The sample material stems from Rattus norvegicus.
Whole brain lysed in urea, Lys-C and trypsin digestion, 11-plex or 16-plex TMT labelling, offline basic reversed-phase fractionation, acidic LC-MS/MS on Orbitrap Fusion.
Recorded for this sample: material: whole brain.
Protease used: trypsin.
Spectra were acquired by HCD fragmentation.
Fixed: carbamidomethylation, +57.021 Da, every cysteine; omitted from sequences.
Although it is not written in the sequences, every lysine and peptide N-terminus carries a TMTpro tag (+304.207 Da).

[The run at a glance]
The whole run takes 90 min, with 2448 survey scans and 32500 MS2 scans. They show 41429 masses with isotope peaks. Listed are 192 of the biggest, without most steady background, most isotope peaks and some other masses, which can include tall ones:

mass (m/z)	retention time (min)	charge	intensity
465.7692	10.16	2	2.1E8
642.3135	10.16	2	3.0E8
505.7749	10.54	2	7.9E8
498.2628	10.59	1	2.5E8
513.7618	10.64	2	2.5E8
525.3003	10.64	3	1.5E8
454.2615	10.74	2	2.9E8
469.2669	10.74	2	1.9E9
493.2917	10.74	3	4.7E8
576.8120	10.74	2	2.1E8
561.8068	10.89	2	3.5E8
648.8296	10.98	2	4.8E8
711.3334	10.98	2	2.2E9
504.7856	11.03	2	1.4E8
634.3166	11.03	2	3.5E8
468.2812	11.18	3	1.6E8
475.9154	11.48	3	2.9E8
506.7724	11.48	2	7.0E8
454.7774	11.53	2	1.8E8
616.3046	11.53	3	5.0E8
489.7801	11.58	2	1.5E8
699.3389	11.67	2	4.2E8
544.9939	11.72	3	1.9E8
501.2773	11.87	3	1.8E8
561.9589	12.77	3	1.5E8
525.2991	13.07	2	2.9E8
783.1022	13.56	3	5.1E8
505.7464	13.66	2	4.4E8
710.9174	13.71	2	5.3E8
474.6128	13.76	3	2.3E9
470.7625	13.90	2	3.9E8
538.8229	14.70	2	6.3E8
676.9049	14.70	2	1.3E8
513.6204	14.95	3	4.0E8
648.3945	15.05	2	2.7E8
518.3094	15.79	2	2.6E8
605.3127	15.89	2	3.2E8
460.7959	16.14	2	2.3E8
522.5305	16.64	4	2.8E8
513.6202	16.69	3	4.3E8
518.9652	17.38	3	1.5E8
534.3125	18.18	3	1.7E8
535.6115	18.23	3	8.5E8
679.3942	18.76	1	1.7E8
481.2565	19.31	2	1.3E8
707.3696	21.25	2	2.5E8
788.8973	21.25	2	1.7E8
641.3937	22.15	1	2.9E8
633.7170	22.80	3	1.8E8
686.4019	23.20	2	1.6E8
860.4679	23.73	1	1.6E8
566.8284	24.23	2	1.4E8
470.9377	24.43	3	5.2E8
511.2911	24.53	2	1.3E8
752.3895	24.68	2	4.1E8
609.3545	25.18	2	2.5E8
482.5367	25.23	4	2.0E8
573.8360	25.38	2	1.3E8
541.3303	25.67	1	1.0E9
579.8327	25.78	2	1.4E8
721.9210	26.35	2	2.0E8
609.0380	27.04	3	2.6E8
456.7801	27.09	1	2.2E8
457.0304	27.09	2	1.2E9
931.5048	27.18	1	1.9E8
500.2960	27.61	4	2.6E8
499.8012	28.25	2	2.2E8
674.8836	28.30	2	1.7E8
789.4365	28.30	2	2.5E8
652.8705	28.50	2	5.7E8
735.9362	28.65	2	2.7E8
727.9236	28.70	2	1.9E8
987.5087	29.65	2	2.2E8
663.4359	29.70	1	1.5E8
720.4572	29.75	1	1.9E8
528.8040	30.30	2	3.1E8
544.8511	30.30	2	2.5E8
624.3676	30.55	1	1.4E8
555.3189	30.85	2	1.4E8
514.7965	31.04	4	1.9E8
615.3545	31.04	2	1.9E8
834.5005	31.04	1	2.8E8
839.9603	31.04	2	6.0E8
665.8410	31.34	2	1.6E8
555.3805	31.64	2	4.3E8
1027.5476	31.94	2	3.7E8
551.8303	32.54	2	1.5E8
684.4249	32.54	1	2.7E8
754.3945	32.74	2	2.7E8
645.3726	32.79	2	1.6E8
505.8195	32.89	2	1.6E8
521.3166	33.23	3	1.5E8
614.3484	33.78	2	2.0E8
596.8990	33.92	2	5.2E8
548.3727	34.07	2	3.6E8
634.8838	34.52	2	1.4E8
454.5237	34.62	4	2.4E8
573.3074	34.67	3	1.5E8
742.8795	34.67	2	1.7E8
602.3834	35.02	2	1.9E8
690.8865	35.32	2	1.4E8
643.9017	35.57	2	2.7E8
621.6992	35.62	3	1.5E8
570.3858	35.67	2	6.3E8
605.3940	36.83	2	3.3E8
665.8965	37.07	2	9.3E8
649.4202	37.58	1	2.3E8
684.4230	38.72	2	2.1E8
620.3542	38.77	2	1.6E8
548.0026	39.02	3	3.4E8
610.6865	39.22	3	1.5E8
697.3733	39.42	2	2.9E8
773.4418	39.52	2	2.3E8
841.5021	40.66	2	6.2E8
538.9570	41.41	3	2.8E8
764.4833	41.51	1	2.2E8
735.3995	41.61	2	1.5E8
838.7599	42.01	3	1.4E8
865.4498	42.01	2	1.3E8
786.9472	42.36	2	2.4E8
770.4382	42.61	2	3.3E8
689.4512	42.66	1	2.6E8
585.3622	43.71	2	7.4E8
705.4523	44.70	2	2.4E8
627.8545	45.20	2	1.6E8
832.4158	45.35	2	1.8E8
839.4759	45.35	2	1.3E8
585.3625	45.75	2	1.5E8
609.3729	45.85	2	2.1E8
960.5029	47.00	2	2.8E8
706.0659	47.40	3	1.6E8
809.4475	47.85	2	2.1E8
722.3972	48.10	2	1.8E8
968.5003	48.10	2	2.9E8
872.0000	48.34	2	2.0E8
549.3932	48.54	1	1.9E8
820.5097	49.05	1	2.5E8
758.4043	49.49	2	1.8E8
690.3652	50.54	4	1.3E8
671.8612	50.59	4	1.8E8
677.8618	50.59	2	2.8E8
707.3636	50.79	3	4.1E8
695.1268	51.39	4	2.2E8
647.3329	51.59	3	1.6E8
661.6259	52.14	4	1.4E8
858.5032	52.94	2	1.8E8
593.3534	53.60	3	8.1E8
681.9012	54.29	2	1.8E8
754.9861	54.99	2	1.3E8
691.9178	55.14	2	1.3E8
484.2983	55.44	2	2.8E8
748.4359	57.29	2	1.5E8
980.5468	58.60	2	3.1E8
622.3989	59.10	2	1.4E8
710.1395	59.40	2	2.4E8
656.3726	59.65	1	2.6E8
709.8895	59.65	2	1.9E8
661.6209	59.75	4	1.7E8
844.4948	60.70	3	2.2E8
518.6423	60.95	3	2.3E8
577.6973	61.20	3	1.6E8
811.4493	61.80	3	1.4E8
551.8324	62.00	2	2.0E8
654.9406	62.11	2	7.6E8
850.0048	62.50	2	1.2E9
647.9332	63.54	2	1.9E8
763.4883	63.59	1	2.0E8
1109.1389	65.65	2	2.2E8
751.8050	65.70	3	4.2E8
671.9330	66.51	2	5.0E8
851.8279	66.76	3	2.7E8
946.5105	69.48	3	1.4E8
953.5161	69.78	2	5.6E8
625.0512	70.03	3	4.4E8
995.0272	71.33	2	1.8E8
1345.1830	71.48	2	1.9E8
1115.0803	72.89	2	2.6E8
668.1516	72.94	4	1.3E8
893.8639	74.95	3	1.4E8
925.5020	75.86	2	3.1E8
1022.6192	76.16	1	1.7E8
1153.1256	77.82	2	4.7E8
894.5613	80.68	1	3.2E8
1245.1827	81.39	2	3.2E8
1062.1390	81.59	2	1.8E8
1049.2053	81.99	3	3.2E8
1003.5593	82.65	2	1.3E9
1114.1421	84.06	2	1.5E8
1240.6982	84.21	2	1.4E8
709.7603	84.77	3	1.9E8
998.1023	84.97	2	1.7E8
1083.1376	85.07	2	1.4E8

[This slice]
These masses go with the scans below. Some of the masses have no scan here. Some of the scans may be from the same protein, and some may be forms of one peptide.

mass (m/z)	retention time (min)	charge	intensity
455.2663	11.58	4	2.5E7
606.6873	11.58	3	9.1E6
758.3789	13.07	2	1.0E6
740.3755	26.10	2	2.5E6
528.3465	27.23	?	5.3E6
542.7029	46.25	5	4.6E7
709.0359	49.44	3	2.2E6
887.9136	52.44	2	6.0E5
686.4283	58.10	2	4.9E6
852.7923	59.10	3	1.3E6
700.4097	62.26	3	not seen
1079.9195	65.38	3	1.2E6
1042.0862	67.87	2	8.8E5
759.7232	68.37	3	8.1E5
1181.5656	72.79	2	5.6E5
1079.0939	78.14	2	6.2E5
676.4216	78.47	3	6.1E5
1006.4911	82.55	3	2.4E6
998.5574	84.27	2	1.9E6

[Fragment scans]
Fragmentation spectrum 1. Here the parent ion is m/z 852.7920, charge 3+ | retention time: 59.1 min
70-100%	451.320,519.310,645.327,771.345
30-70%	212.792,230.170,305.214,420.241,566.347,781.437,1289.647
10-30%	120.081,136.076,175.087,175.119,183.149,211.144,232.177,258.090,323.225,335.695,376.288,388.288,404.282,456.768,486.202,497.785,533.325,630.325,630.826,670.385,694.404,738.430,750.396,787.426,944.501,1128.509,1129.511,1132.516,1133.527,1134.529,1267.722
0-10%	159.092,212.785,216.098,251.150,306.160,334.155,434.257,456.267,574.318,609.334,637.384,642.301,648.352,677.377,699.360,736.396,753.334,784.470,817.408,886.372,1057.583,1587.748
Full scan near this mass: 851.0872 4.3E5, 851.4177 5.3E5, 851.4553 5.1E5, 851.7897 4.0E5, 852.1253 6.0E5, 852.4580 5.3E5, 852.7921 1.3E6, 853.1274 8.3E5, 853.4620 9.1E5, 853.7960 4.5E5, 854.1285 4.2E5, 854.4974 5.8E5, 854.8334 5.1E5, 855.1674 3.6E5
Annotation:
ion	m/z
y1+ +K	451.320
y2+ +D	566.347
y3+ +Q	694.404
y4+ +S	781.437
y5+ +Y	944.501
y6+ +L	1057.583
y8+ +PL	1267.722
b1+ +V	404.282
b2+ +D	519.310
b3+ +E	648.352
b8+	1289.647
b8++	645.327
b10++ +PL	750.396
y3-NH3+	677.377
b4-NH3+	787.426
a1+	376.288
PCID internal	486.202
Imm-Y	136.076
tag ion	305.214
Sequence: VDERPCIDPLLYSQDK
Probability correct: 99%
Protein: GDP-fucose protein O-fucosyltransferase 2 (Pofut2, D3ZUN5)

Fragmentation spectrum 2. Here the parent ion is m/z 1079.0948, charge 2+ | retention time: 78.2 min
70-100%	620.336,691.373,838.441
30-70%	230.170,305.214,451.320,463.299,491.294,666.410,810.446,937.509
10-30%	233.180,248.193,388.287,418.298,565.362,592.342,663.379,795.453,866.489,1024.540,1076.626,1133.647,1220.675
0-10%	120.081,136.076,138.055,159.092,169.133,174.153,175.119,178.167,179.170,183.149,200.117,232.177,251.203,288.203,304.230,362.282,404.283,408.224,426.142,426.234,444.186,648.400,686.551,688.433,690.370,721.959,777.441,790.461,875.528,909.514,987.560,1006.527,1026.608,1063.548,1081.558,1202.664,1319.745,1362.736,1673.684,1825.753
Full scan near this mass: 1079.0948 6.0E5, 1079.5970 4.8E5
Annotation:
ion	m/z
y1+ +K	451.320
y2+ +N	565.362
y3+ +T	666.410
y4+ +E	795.453
y5+ +A	866.489
y7+ +PL	1076.626
y8+ +G	1133.647
y9+ +S	1220.675
y10+ +V	1319.745
b1+ +W	491.294
b2+ +E	620.336
b3+ +A	691.373
b4+ +F	838.441
b5+ +V	937.509
b6+ +S	1024.540
b7+ +G	1081.558
b10+ +PLA	1362.736
y3-H2O+	648.400
y4-H2O+	777.441
y9-H2O+	1202.664
b6-H2O+	1006.527
b7-H2O+	1063.548
a1+	463.299
a2+	592.342
a3+	663.379
a4+	810.446
a5+	909.514
Imm-F	120.081
Imm-W	159.092
tag ion	305.214
Sequence: WEAFVSGPLAETNK
Probability correct: 99%
Protein: Protein phosphatase 6, regulatory subunit 1 (Ppp6r1, A0ABK0LTU6)

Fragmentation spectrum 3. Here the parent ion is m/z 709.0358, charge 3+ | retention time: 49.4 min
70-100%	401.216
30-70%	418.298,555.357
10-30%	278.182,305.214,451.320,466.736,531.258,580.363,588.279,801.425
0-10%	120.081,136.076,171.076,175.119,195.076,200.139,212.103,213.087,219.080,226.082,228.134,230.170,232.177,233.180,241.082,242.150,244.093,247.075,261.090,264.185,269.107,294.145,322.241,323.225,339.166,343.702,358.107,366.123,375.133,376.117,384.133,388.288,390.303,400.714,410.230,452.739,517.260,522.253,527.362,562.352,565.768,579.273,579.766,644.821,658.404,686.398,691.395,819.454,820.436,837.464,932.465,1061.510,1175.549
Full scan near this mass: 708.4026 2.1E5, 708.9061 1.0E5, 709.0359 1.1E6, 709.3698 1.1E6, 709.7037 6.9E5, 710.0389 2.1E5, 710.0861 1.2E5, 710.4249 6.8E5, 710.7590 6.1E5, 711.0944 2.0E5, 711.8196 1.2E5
Annotation:
ion	m/z
y1+ +K	451.320
y2+ +E	580.363
y4+ +QE	837.464
b1+ +L	418.298
b2+ +H	555.357
b2++	278.182
b3+ +M	686.398
b3++	343.702
b4+ +D	801.425
b4++	401.216
b5+ +M	932.465
b5++	466.736
b6+ +E	1061.510
b6++	531.258
b7+ +N	1175.549
b7++	588.279
b8++ +L	644.821
y2-H2O+	562.352
y3-H2O+	691.395
y4-H2O+	819.454
y4-NH3+	820.436
y4-H2O++	410.230
b6-H2O++	522.253
b7-H2O++	579.273
b7-NH3++	579.766
a1+	390.303
a2+	527.362
a3+	658.404
NL-CO internal	200.139
MD-CO internal	219.080
EN-H2O internal	226.082
NL internal	228.134
LQ internal	242.150
EN internal	244.093
MD internal	247.075
ME internal	261.090
HM internal	269.107
DME-H2O internal	358.107
MEN internal	375.133
DME internal	376.117
HMD internal	384.133
tag ion	305.214
Sequence: LHMDMENLQEEK
Probability correct: 99%
Protein: Sarcolemmal membrane-associated protein (Slmap, P0C219)

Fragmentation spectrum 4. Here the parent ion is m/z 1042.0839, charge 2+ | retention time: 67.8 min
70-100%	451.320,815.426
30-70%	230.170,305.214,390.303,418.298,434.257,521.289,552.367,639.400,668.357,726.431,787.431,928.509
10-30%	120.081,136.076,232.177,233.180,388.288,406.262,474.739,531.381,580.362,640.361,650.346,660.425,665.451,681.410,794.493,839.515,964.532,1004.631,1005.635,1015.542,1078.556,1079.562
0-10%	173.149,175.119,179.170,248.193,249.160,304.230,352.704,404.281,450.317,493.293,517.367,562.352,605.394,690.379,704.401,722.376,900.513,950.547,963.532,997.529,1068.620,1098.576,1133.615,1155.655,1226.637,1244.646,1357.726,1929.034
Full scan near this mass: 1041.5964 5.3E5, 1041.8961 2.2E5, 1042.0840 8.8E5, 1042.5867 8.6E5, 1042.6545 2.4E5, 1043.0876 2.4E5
Annotation:
ion	m/z
y1+ +K	451.320
y2+ +T	552.367
y3+ +S	639.400
y4+ +S	726.431
y5+ +L	839.515
y7+ +TQ	1068.620
y8+ +S	1155.655
b1+ +E	434.257
b2+ +S	521.289
b3+ +F	668.357
b4+ +F	815.426
b5+ +I	928.509
b6+ +S	1015.542
b8+ +TQ	1244.646
b9+ +L	1357.726
y6-NH3+	950.547
b3-H2O+	650.346
b6-H2O+	997.529
b7-H2O+	1098.576
b8-H2O+	1226.637
a1+	406.262
a2+	493.293
a3+	640.361
a4+	787.431
a5+	900.513
Imm-F	120.081
tag ion	305.214
Sequence: ESFFISTQLSSTK
Probability correct: 99%
Protein: Dedicator of cyto-kinesis 3 (Dock3, F1M4N6)

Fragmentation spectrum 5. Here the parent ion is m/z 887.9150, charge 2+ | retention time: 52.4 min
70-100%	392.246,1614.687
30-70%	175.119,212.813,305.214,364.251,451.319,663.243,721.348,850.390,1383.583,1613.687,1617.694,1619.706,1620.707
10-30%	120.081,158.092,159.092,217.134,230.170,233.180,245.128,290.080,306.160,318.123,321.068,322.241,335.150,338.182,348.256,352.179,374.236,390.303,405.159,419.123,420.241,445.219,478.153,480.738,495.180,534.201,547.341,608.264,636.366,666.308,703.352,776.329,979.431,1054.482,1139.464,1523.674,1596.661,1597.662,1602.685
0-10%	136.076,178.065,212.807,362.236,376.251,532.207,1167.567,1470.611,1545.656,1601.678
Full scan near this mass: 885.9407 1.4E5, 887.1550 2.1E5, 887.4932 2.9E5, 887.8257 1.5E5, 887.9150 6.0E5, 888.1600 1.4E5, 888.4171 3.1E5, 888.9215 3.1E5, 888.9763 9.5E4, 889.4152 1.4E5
Annotation:
ion	m/z
y1+ +R	175.119
y2+ +C	335.150
y3+ +C	495.180
y4+ +I	608.264
y5+ +I	721.348
y6+ +E	850.390
y7+ +E	979.431
y8+ +C	1139.464
y10+ +PF	1383.583
b1+ +S	392.246
b3+ +PF	636.366
b6+ +CEE	1054.482
b7+ +I	1167.567
y1-NH3+	158.092
y2-NH3+	318.123
y3-NH3+	478.153
a1+	364.251
PFC internal	405.159
CEE internal	419.123
CEEI internal	532.207
PFCE internal	534.201
PFCEE internal	663.243
PFCEEI internal	776.329
Imm-F	120.081
tag ion	305.214
Sequence: SPFCEEIICCR
Probability correct: 99%
Protein: Centrosomal protein of 76 kDa (Cep76, A6IXV7)

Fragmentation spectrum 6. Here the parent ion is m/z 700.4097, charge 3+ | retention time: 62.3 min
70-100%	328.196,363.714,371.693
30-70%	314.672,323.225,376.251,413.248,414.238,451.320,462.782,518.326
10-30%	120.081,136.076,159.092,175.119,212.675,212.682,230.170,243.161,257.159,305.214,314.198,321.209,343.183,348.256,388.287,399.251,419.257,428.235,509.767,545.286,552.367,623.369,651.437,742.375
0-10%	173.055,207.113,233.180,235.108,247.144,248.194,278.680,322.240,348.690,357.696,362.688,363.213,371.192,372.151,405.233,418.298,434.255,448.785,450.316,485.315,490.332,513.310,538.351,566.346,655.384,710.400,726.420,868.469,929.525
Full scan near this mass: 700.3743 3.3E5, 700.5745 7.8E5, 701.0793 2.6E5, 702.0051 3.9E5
Annotation:
ion	m/z
y1+ +K	451.320
y2+ +T	552.367
y3+ +V	651.437
y5+ +YD	929.525
b1+ +N	419.257
b2+ +V	518.326
b3+ +H	655.384
b3++	328.196
b4+ +A	726.420
b4++	363.714
b5++ +V	413.248
b6++ +V	462.782
a2+	490.332
VF internal	247.144
Imm-F	120.081
Imm-Y	136.076
tag ion	305.214
Sequence: NVHAVVFVYDVTK
Probability correct: 99%
Protein: small monomeric GTPase (Rab33a, D3ZCU8)

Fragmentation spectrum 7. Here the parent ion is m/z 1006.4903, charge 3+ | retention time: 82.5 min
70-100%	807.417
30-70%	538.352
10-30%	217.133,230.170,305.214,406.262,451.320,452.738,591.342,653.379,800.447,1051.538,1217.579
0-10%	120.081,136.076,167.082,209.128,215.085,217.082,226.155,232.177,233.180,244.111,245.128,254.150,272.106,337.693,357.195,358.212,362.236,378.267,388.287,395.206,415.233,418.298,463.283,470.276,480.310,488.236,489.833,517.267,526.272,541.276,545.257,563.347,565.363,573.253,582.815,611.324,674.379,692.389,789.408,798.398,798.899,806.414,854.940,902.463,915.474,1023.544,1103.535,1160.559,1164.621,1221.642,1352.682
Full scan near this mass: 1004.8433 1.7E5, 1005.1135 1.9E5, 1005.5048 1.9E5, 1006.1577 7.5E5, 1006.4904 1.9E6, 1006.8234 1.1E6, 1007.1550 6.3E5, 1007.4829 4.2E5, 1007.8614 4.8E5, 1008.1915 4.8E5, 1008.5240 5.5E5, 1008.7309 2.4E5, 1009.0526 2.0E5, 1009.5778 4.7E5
Annotation:
ion	m/z
y1+ +K	451.320
y2+ +S	538.352
y3+ +D	653.379
y4+ +F	800.447
y5+ +D	915.474
y7+ +GM	1103.535
y8+ +G	1160.559
y9+ +G	1217.579
b1+ +T	406.262
b2+ +G	463.283
b3+ +Q	591.342
b4+ +T	692.389
b5+ +D	807.417
b7+ +PF	1051.538
b8+ +L	1164.621
b9+ +G	1221.642
b10+ +M	1352.682
b4-H2O+	674.379
b5-H2O+	789.408
a1+	378.267
a3+	563.347
a7+	1023.544
TD internal	217.082
PF-CO internal	217.133
PF internal	245.128
PFL internal	358.212
PFLG internal	415.233
Imm-F	120.081
tag ion	305.214
Sequence: TGQTDPFLGMMM[Oxidation]GLGGGMDFDSK
Probability correct: 50%
Other contenders: TGQTDPFLGMM[Oxidation]MGLGGGMDFDSK (40%)
Positional isomers that this scan does not fully resolve.
Protein: NAD-dependent protein deacetylase sirtuin-2 (Sirt2, Q5RJQ4)

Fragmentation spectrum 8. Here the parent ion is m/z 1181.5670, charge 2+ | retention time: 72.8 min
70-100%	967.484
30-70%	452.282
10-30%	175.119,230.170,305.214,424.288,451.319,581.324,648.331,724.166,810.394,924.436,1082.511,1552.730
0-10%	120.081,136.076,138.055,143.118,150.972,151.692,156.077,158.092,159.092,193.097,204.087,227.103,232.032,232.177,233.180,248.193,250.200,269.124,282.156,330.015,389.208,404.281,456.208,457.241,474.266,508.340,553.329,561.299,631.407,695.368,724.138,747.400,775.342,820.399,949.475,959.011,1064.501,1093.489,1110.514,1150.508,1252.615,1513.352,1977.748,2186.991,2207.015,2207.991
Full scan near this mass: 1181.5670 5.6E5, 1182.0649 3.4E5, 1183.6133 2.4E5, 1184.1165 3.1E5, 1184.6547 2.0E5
Annotation:
ion	m/z
y1+ +R	175.119
y4+ +GLE	474.266
y5+ +S	561.299
y6+ +S	648.331
y7+ +V	747.400
y9+ +GY	967.484
y10+ +D	1082.511
y12+ +GL	1252.615
y14+ +NW	1552.730
b1+ +F	452.282
b2+ +E	581.324
b3+ +N	695.368
b4+ +D	810.394
b5+ +N	924.436
b6+ +W	1110.514
y1-NH3+	158.092
y4-NH3+	457.241
y9-H2O+	949.475
y10-H2O+	1064.501
b6-NH3+	1093.489
b7-NH3+	1150.508
a1+	424.288
a2+	553.329
Imm-F	120.081
Imm-Y	136.076
Imm-W	159.092
tag ion	305.214
Sequence: FENDNWGLDGYVSSGLER
Probability correct: 99%
Protein: Multiple domain complement regulator 1 (Csmd1, Q45NC2)

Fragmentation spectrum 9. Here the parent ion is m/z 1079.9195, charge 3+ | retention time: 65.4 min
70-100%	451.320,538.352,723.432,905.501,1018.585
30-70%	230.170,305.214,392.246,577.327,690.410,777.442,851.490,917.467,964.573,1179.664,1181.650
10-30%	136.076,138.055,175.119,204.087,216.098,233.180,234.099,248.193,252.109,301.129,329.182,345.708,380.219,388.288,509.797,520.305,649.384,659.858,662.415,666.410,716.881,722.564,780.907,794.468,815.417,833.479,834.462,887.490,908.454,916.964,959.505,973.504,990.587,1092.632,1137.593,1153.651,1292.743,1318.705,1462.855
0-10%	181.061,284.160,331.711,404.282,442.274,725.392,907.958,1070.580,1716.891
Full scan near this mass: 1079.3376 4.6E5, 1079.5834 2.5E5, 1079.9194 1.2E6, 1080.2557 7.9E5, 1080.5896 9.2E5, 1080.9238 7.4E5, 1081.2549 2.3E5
Annotation:
ion	m/z
y1+ +K	451.320
y2+ +S	538.352
y3+ +Q	666.410
y4+ +G	723.432
y5+ +Q	851.490
y6+ +L	964.573
y7+ +Q	1092.632
y8+ +S	1179.664
y9+ +L	1292.743
y11+ +GL	1462.855
b1+ +S	392.246
b2+ +Q	520.305
b3+ +G	577.327
b4+ +L	690.410
b5+ +S	777.442
b6+ +Q	905.501
b7+ +L	1018.585
b8+ +Y	1181.650
b9+ +H	1318.705
b9++	659.858
b10++ +N	716.881
b11++ +Q	780.907
b14++ +SQG	916.964
b15++ +L	973.504
b18++ +LSQ	1137.593
y3-NH3+	649.384
y5-H2O+	833.479
y5-NH3+	834.462
b6-H2O+	887.490
b12-H2O++	815.417
b14-H2O++	907.958
b14-NH3++	908.454
a4+	662.415
a7+	990.587
a8+	1153.651
SQ internal	216.098
HN internal	252.109
YH internal	301.129
LSQ internal	329.182
Imm-Y	136.076
tag ion	305.214
b14++ isotope	917.467
Sequence: SQGLSQLYHNQSQGLLSQLQGQSK
Probability correct: 99%
Protein: Eukaryotic translation initiation factor 4 gamma 2 (Eif4g2, A0ABZ3NNC4)

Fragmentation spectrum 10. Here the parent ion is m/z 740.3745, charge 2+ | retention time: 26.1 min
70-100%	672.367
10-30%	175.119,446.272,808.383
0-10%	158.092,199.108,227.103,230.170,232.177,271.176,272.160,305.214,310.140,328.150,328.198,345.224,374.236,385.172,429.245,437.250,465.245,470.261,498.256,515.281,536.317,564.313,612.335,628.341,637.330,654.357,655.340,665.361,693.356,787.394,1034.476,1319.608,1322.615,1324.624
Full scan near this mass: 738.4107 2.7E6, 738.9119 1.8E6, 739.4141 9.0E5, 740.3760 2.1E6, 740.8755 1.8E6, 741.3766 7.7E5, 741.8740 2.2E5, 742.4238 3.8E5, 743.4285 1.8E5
Annotation:
ion	m/z
y1+ +R	175.119
y3+ +GL	345.224
y4+ +T	446.272
y6+ +PE	672.367
y7+ +D	787.394
b1+ +C	465.245
b2+ +V	564.313
b3+ +E	693.356
b4+ +D	808.383
b6+ +PE	1034.476
y1-NH3+	158.092
y2-NH3+	271.176
y3-NH3+	328.198
y4-NH3+	429.245
y6-H2O+	654.357
y6-NH3+	655.340
a1+	437.250
a2+	536.317
a3+	665.361
PE-CO internal	199.108
PE internal	227.103
TGL internal	272.160
PET-H2O internal	310.140
PET internal	328.150
PETG internal	385.172
PETGL internal	498.256
tag ion	305.214
Sequence: CVEDPETGLR
Probability correct: 99%
Protein: Plectin (Plec, P30427)

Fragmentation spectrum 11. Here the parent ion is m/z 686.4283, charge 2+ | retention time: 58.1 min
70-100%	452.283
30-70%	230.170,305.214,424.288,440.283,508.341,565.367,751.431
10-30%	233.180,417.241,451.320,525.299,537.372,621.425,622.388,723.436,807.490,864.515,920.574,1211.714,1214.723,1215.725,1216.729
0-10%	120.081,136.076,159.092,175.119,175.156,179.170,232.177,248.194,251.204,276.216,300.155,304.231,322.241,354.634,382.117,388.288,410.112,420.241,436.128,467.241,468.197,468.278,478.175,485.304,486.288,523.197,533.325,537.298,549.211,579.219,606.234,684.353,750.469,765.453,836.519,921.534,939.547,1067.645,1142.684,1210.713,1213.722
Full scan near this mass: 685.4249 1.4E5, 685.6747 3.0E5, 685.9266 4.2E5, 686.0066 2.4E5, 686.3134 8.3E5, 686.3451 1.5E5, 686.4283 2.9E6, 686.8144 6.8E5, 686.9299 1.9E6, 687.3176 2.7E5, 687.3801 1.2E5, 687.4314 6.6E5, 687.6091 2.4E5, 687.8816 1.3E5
Annotation:
ion	m/z
y1+ +K	451.320
y2+ +G	508.341
y3+ +L	621.425
y4+ +E	750.469
y5+ +G	807.490
y6+ +I	920.574
b1+ +F	452.283
b2+ +I	565.367
b3+ +G	622.388
b4+ +E	751.431
b5+ +L	864.515
b6+ +G	921.534
a1+	424.288
a2+	537.372
a4+	723.436
a5+	836.519
IGE internal	300.155
Imm-F	120.081
tag ion	305.214
Sequence: FIGELGK
Probability correct: 99%
Protein: Eukaryotic translation initiation factor 4 gamma 2 (Eif4g2, A0ABZ3NNC4)

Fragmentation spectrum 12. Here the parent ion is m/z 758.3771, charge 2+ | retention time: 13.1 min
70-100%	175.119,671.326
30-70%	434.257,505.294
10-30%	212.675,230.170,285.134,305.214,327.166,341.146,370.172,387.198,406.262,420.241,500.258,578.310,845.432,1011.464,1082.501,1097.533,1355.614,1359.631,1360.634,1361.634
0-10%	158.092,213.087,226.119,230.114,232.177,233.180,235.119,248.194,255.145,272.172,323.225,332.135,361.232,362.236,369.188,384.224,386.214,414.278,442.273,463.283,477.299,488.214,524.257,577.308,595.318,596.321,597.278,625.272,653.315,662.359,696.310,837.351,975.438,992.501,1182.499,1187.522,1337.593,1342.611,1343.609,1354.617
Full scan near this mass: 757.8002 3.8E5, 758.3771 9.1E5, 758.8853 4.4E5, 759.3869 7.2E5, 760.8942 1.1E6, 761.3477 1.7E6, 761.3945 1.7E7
Annotation:
ion	m/z
y1+ +R	175.119
y3+ +PD	387.198
y4+ +H	524.257
y5+ +F	671.326
y8+ +PQD	1011.464
y9+ +A	1082.501
b1+ +E	434.257
b2+ +A	505.294
b5+ +PQD	845.432
b6+ +F	992.501
y1-NH3+	158.092
y3-H2O+	369.188
y3-NH3+	370.172
y5-H2O+	653.315
a1+	406.262
a2+	477.299
PD internal	213.087
PQ internal	226.119
HP internal	235.119
FH internal	285.134
PQD internal	341.146
PQDF internal	488.214
PQDFH internal	625.272
tag ion	305.214
Sequence: EAPQDFHPDR
Probability correct: 99%
Protein: Filamin A (Flna, A0A8I5ZV49)

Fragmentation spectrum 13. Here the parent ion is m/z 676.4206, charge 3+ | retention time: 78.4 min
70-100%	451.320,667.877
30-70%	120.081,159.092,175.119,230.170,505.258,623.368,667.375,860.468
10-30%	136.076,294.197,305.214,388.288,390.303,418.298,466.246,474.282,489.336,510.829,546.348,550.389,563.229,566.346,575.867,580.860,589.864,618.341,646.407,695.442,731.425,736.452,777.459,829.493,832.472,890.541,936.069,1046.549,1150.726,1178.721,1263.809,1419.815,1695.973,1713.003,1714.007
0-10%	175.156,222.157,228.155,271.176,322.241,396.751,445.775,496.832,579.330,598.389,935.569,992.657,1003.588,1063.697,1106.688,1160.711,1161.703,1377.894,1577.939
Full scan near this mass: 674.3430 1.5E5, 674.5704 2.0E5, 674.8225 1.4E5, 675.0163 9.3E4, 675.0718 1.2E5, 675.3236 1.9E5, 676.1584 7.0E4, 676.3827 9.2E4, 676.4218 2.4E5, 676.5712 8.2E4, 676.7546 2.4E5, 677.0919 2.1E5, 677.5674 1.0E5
Annotation:
ion	m/z
y1+ +K	451.320
y2+ +D	566.346
y3+ +G	623.368
y4+ +L	736.452
b1+ +L	418.298
b6++	510.829
b7++ +A	546.348
b8+ +S	1178.721
b8++	589.864
b9++ +I	646.407
b4-NH3+	777.459
b5-NH3+	890.541
b5-NH3++	445.775
b8-H2O+	1160.711
b8-NH3+	1161.703
b8-H2O++	580.860
a1+	390.303
a8+	1150.726
Imm-Y	136.076
tag ion	305.214
Sequence: LRYGLLASILGDK
Probability correct: 99%
Protein: NADH dehydrogenase [ubiquinone] 1 alpha subcomplex subunit 10, mitochondrial (Ndufa10, Q561S0)

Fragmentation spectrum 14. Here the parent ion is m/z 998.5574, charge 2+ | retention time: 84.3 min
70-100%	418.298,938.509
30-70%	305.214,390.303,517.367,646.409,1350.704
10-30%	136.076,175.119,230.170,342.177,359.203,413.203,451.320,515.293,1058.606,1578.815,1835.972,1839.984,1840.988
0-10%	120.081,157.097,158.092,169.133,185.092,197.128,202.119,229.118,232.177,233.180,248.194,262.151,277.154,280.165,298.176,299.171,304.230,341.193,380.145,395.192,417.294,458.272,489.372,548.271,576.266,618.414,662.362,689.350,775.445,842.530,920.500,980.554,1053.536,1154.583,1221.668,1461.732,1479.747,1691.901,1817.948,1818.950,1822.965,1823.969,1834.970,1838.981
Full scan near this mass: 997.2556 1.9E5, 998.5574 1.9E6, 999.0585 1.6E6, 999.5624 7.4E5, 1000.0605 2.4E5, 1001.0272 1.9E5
Annotation:
ion	m/z
y1+ +R	175.119
y2+ +S	262.151
y3+ +P	359.203
y4+ +V	458.272
y5+ +G	515.293
y6+ +F	662.362
y7+ +L	775.445
y8+ +Y	938.509
y9+ +D	1053.536
y10+ +T	1154.583
y12+ +PV	1350.704
y13+ +E	1479.747
y14+ +V	1578.815
b1+ +L	418.298
b2+ +V	517.367
b3+ +E	646.409
b5+ +PV	842.530
b7+ +TD	1058.606
b8+ +Y	1221.668
y1-NH3+	158.092
y3-H2O+	341.193
y3-NH3+	342.177
y8-H2O+	920.500
y13-H2O+	1461.732
a1+	390.303
a2+	489.372
a3+	618.414
GV internal	157.097
PV-CO internal	169.133
PS internal	185.092
PV internal	197.128
VE internal	229.118
YL internal	277.154
PVT-H2O internal	280.165
PVT internal	298.176
TDY internal	380.145
PVTD internal	413.203
PVTDY internal	576.266
PVTDYL internal	689.350
Imm-F	120.081
Imm-Y	136.076
tag ion	305.214
Sequence: LVEPVTDYLFGVPSR
Probability correct: 99%
Protein: Platelet-derived growth factor receptor beta (Pdgfrb, Q05030)

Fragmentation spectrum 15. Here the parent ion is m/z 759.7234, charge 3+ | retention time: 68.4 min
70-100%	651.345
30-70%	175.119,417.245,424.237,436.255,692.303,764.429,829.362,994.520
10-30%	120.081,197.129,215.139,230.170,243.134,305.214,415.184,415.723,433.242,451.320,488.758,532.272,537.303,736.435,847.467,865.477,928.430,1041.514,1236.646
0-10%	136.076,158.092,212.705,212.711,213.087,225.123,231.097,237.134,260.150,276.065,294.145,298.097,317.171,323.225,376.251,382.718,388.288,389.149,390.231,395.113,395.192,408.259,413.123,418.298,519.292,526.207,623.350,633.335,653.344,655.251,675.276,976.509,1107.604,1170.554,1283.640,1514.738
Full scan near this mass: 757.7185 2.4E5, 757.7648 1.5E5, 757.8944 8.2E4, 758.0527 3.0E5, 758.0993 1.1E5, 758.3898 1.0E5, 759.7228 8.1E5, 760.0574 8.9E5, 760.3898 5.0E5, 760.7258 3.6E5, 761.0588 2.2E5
Annotation:
ion	m/z
y1+ +R	175.119
y3+ +LE	417.245
y4+ +D	532.272
y5+ +C	692.303
y6+ +H	829.362
y6++	415.184
y7+ +V	928.430
y8+ +L	1041.514
y9+ +E	1170.554
y10+ +L	1283.640
b1+ +M	436.255
b2+ +T	537.303
b3+ +N	651.345
b4+ +L	764.429
b5+ +T	865.477
b6+ +E	994.520
b7+ +L	1107.604
b8+ +E	1236.646
y1-NH3+	158.092
y5-NH3+	675.276
b2-H2O+	519.292
b3-H2O+	633.335
b5-H2O+	847.467
b6-H2O+	976.509
a1+	408.259
a3+	623.350
a4+	736.435
LT-H2O internal	197.129
TE-H2O internal	213.087
LT internal	215.139
EL-H2O internal	225.123
TE internal	231.097
VH internal	237.134
EL internal	243.134
CD internal	276.065
HC internal	298.097
CDL internal	389.149
HCD internal	413.123
HCDL internal	526.207
tag ion	305.214
Sequence: MTNLTELELVHCDLER
Probability correct: 99%
Protein: Volume-regulated anion channel subunit LRRC8C (Lrrc8c, Q498T9)

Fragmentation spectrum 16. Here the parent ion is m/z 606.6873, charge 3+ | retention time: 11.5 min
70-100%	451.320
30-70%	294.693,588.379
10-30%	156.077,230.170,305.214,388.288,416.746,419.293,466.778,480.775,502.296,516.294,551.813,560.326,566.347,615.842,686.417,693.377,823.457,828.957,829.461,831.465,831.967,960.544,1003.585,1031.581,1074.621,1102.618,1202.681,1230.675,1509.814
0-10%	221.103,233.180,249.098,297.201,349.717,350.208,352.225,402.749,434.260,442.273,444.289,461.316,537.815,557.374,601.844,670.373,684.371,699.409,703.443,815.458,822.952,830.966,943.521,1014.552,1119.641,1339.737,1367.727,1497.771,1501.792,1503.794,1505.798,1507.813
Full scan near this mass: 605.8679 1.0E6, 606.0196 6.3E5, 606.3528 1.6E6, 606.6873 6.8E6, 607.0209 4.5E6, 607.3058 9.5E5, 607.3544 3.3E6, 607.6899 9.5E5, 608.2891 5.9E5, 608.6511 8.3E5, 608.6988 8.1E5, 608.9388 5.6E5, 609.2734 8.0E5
Annotation:
ion	m/z
y1+ +K	451.320
y2+ +H	588.379
y2++	294.693
b1+ +R	461.316
b3+ +LE	703.443
b3++	352.225
b4++ +E	416.746
b5+ +Q	960.544
b5++	480.775
b6+ +A	1031.581
b6++	516.294
b7+ +A	1102.618
b7++	551.813
b8+ +Q	1230.675
b8++	615.842
b9+ +H	1367.727
b9++	684.371
y3-NH3+	699.409
y3-NH3++	350.208
y9-H2O+	1339.737
y9-H2O++	670.373
b2-NH3+	557.374
b3-NH3+	686.417
b4-NH3+	815.458
b5-NH3+	943.521
b6-NH3+	1014.552
a6+	1003.585
a7+	1074.621
a8+	1202.681
tag ion	305.214
Sequence: RLEEQAAQHK
Probability correct: 99%
Protein: Plectin (Plec, P30427)

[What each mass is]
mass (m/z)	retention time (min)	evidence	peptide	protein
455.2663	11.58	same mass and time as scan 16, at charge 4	RLEEQAAQHK	Plec
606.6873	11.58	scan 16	RLEEQAAQHK	Plec
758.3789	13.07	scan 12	EAPQDFHPDR	Flna
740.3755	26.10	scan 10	CVEDPETGLR	Plec
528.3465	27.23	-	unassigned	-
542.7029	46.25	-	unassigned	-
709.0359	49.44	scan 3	LHMDMENLQEEK	Slmap
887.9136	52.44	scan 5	SPFCEEIICCR	Cep76
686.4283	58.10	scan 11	FIGELGK	Eif4g2
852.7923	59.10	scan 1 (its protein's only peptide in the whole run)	VDERPCIDPLLYSQDK	Pofut2 (rests on one peptide)
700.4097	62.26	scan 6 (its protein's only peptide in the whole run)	NVHAVVFVYDVTK	Rab33a (rests on one peptide)
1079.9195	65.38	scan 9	SQGLSQLYHNQSQGLLSQLQGQSK	Eif4g2
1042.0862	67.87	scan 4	ESFFISTQLSSTK	Dock3
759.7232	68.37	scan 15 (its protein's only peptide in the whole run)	MTNLTELELVHCDLER	Lrrc8c (rests on one peptide)
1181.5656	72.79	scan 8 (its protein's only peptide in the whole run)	FENDNWGLDGYVSSGLER	Csmd1 (rests on one peptide)
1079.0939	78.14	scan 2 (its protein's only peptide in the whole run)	WEAFVSGPLAETNK	Ppp6r1 (rests on one peptide)
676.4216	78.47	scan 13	LRYGLLASILGDK	Ndufa10
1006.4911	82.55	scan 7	TGQTDPFLGMMM[Oxidation]GLGGGMDFDSK (site uncertain)	Sirt2
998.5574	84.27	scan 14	LVEPVTDYLFGVPSR	Pdgfrb

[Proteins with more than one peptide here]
- Scans 9 and 11: 2 peptides of Eukaryotic translation initiation factor 4 gamma 2 (Eif4g2, A0ABZ3NNC4). These scans cover residues 213-219 and 431-454 of its 906 residues.
- Scans 10 and 16: 2 peptides of Plectin (Plec, P30427). These scans cover residues 2019-2028 and 3011-3020 of its 4687 residues.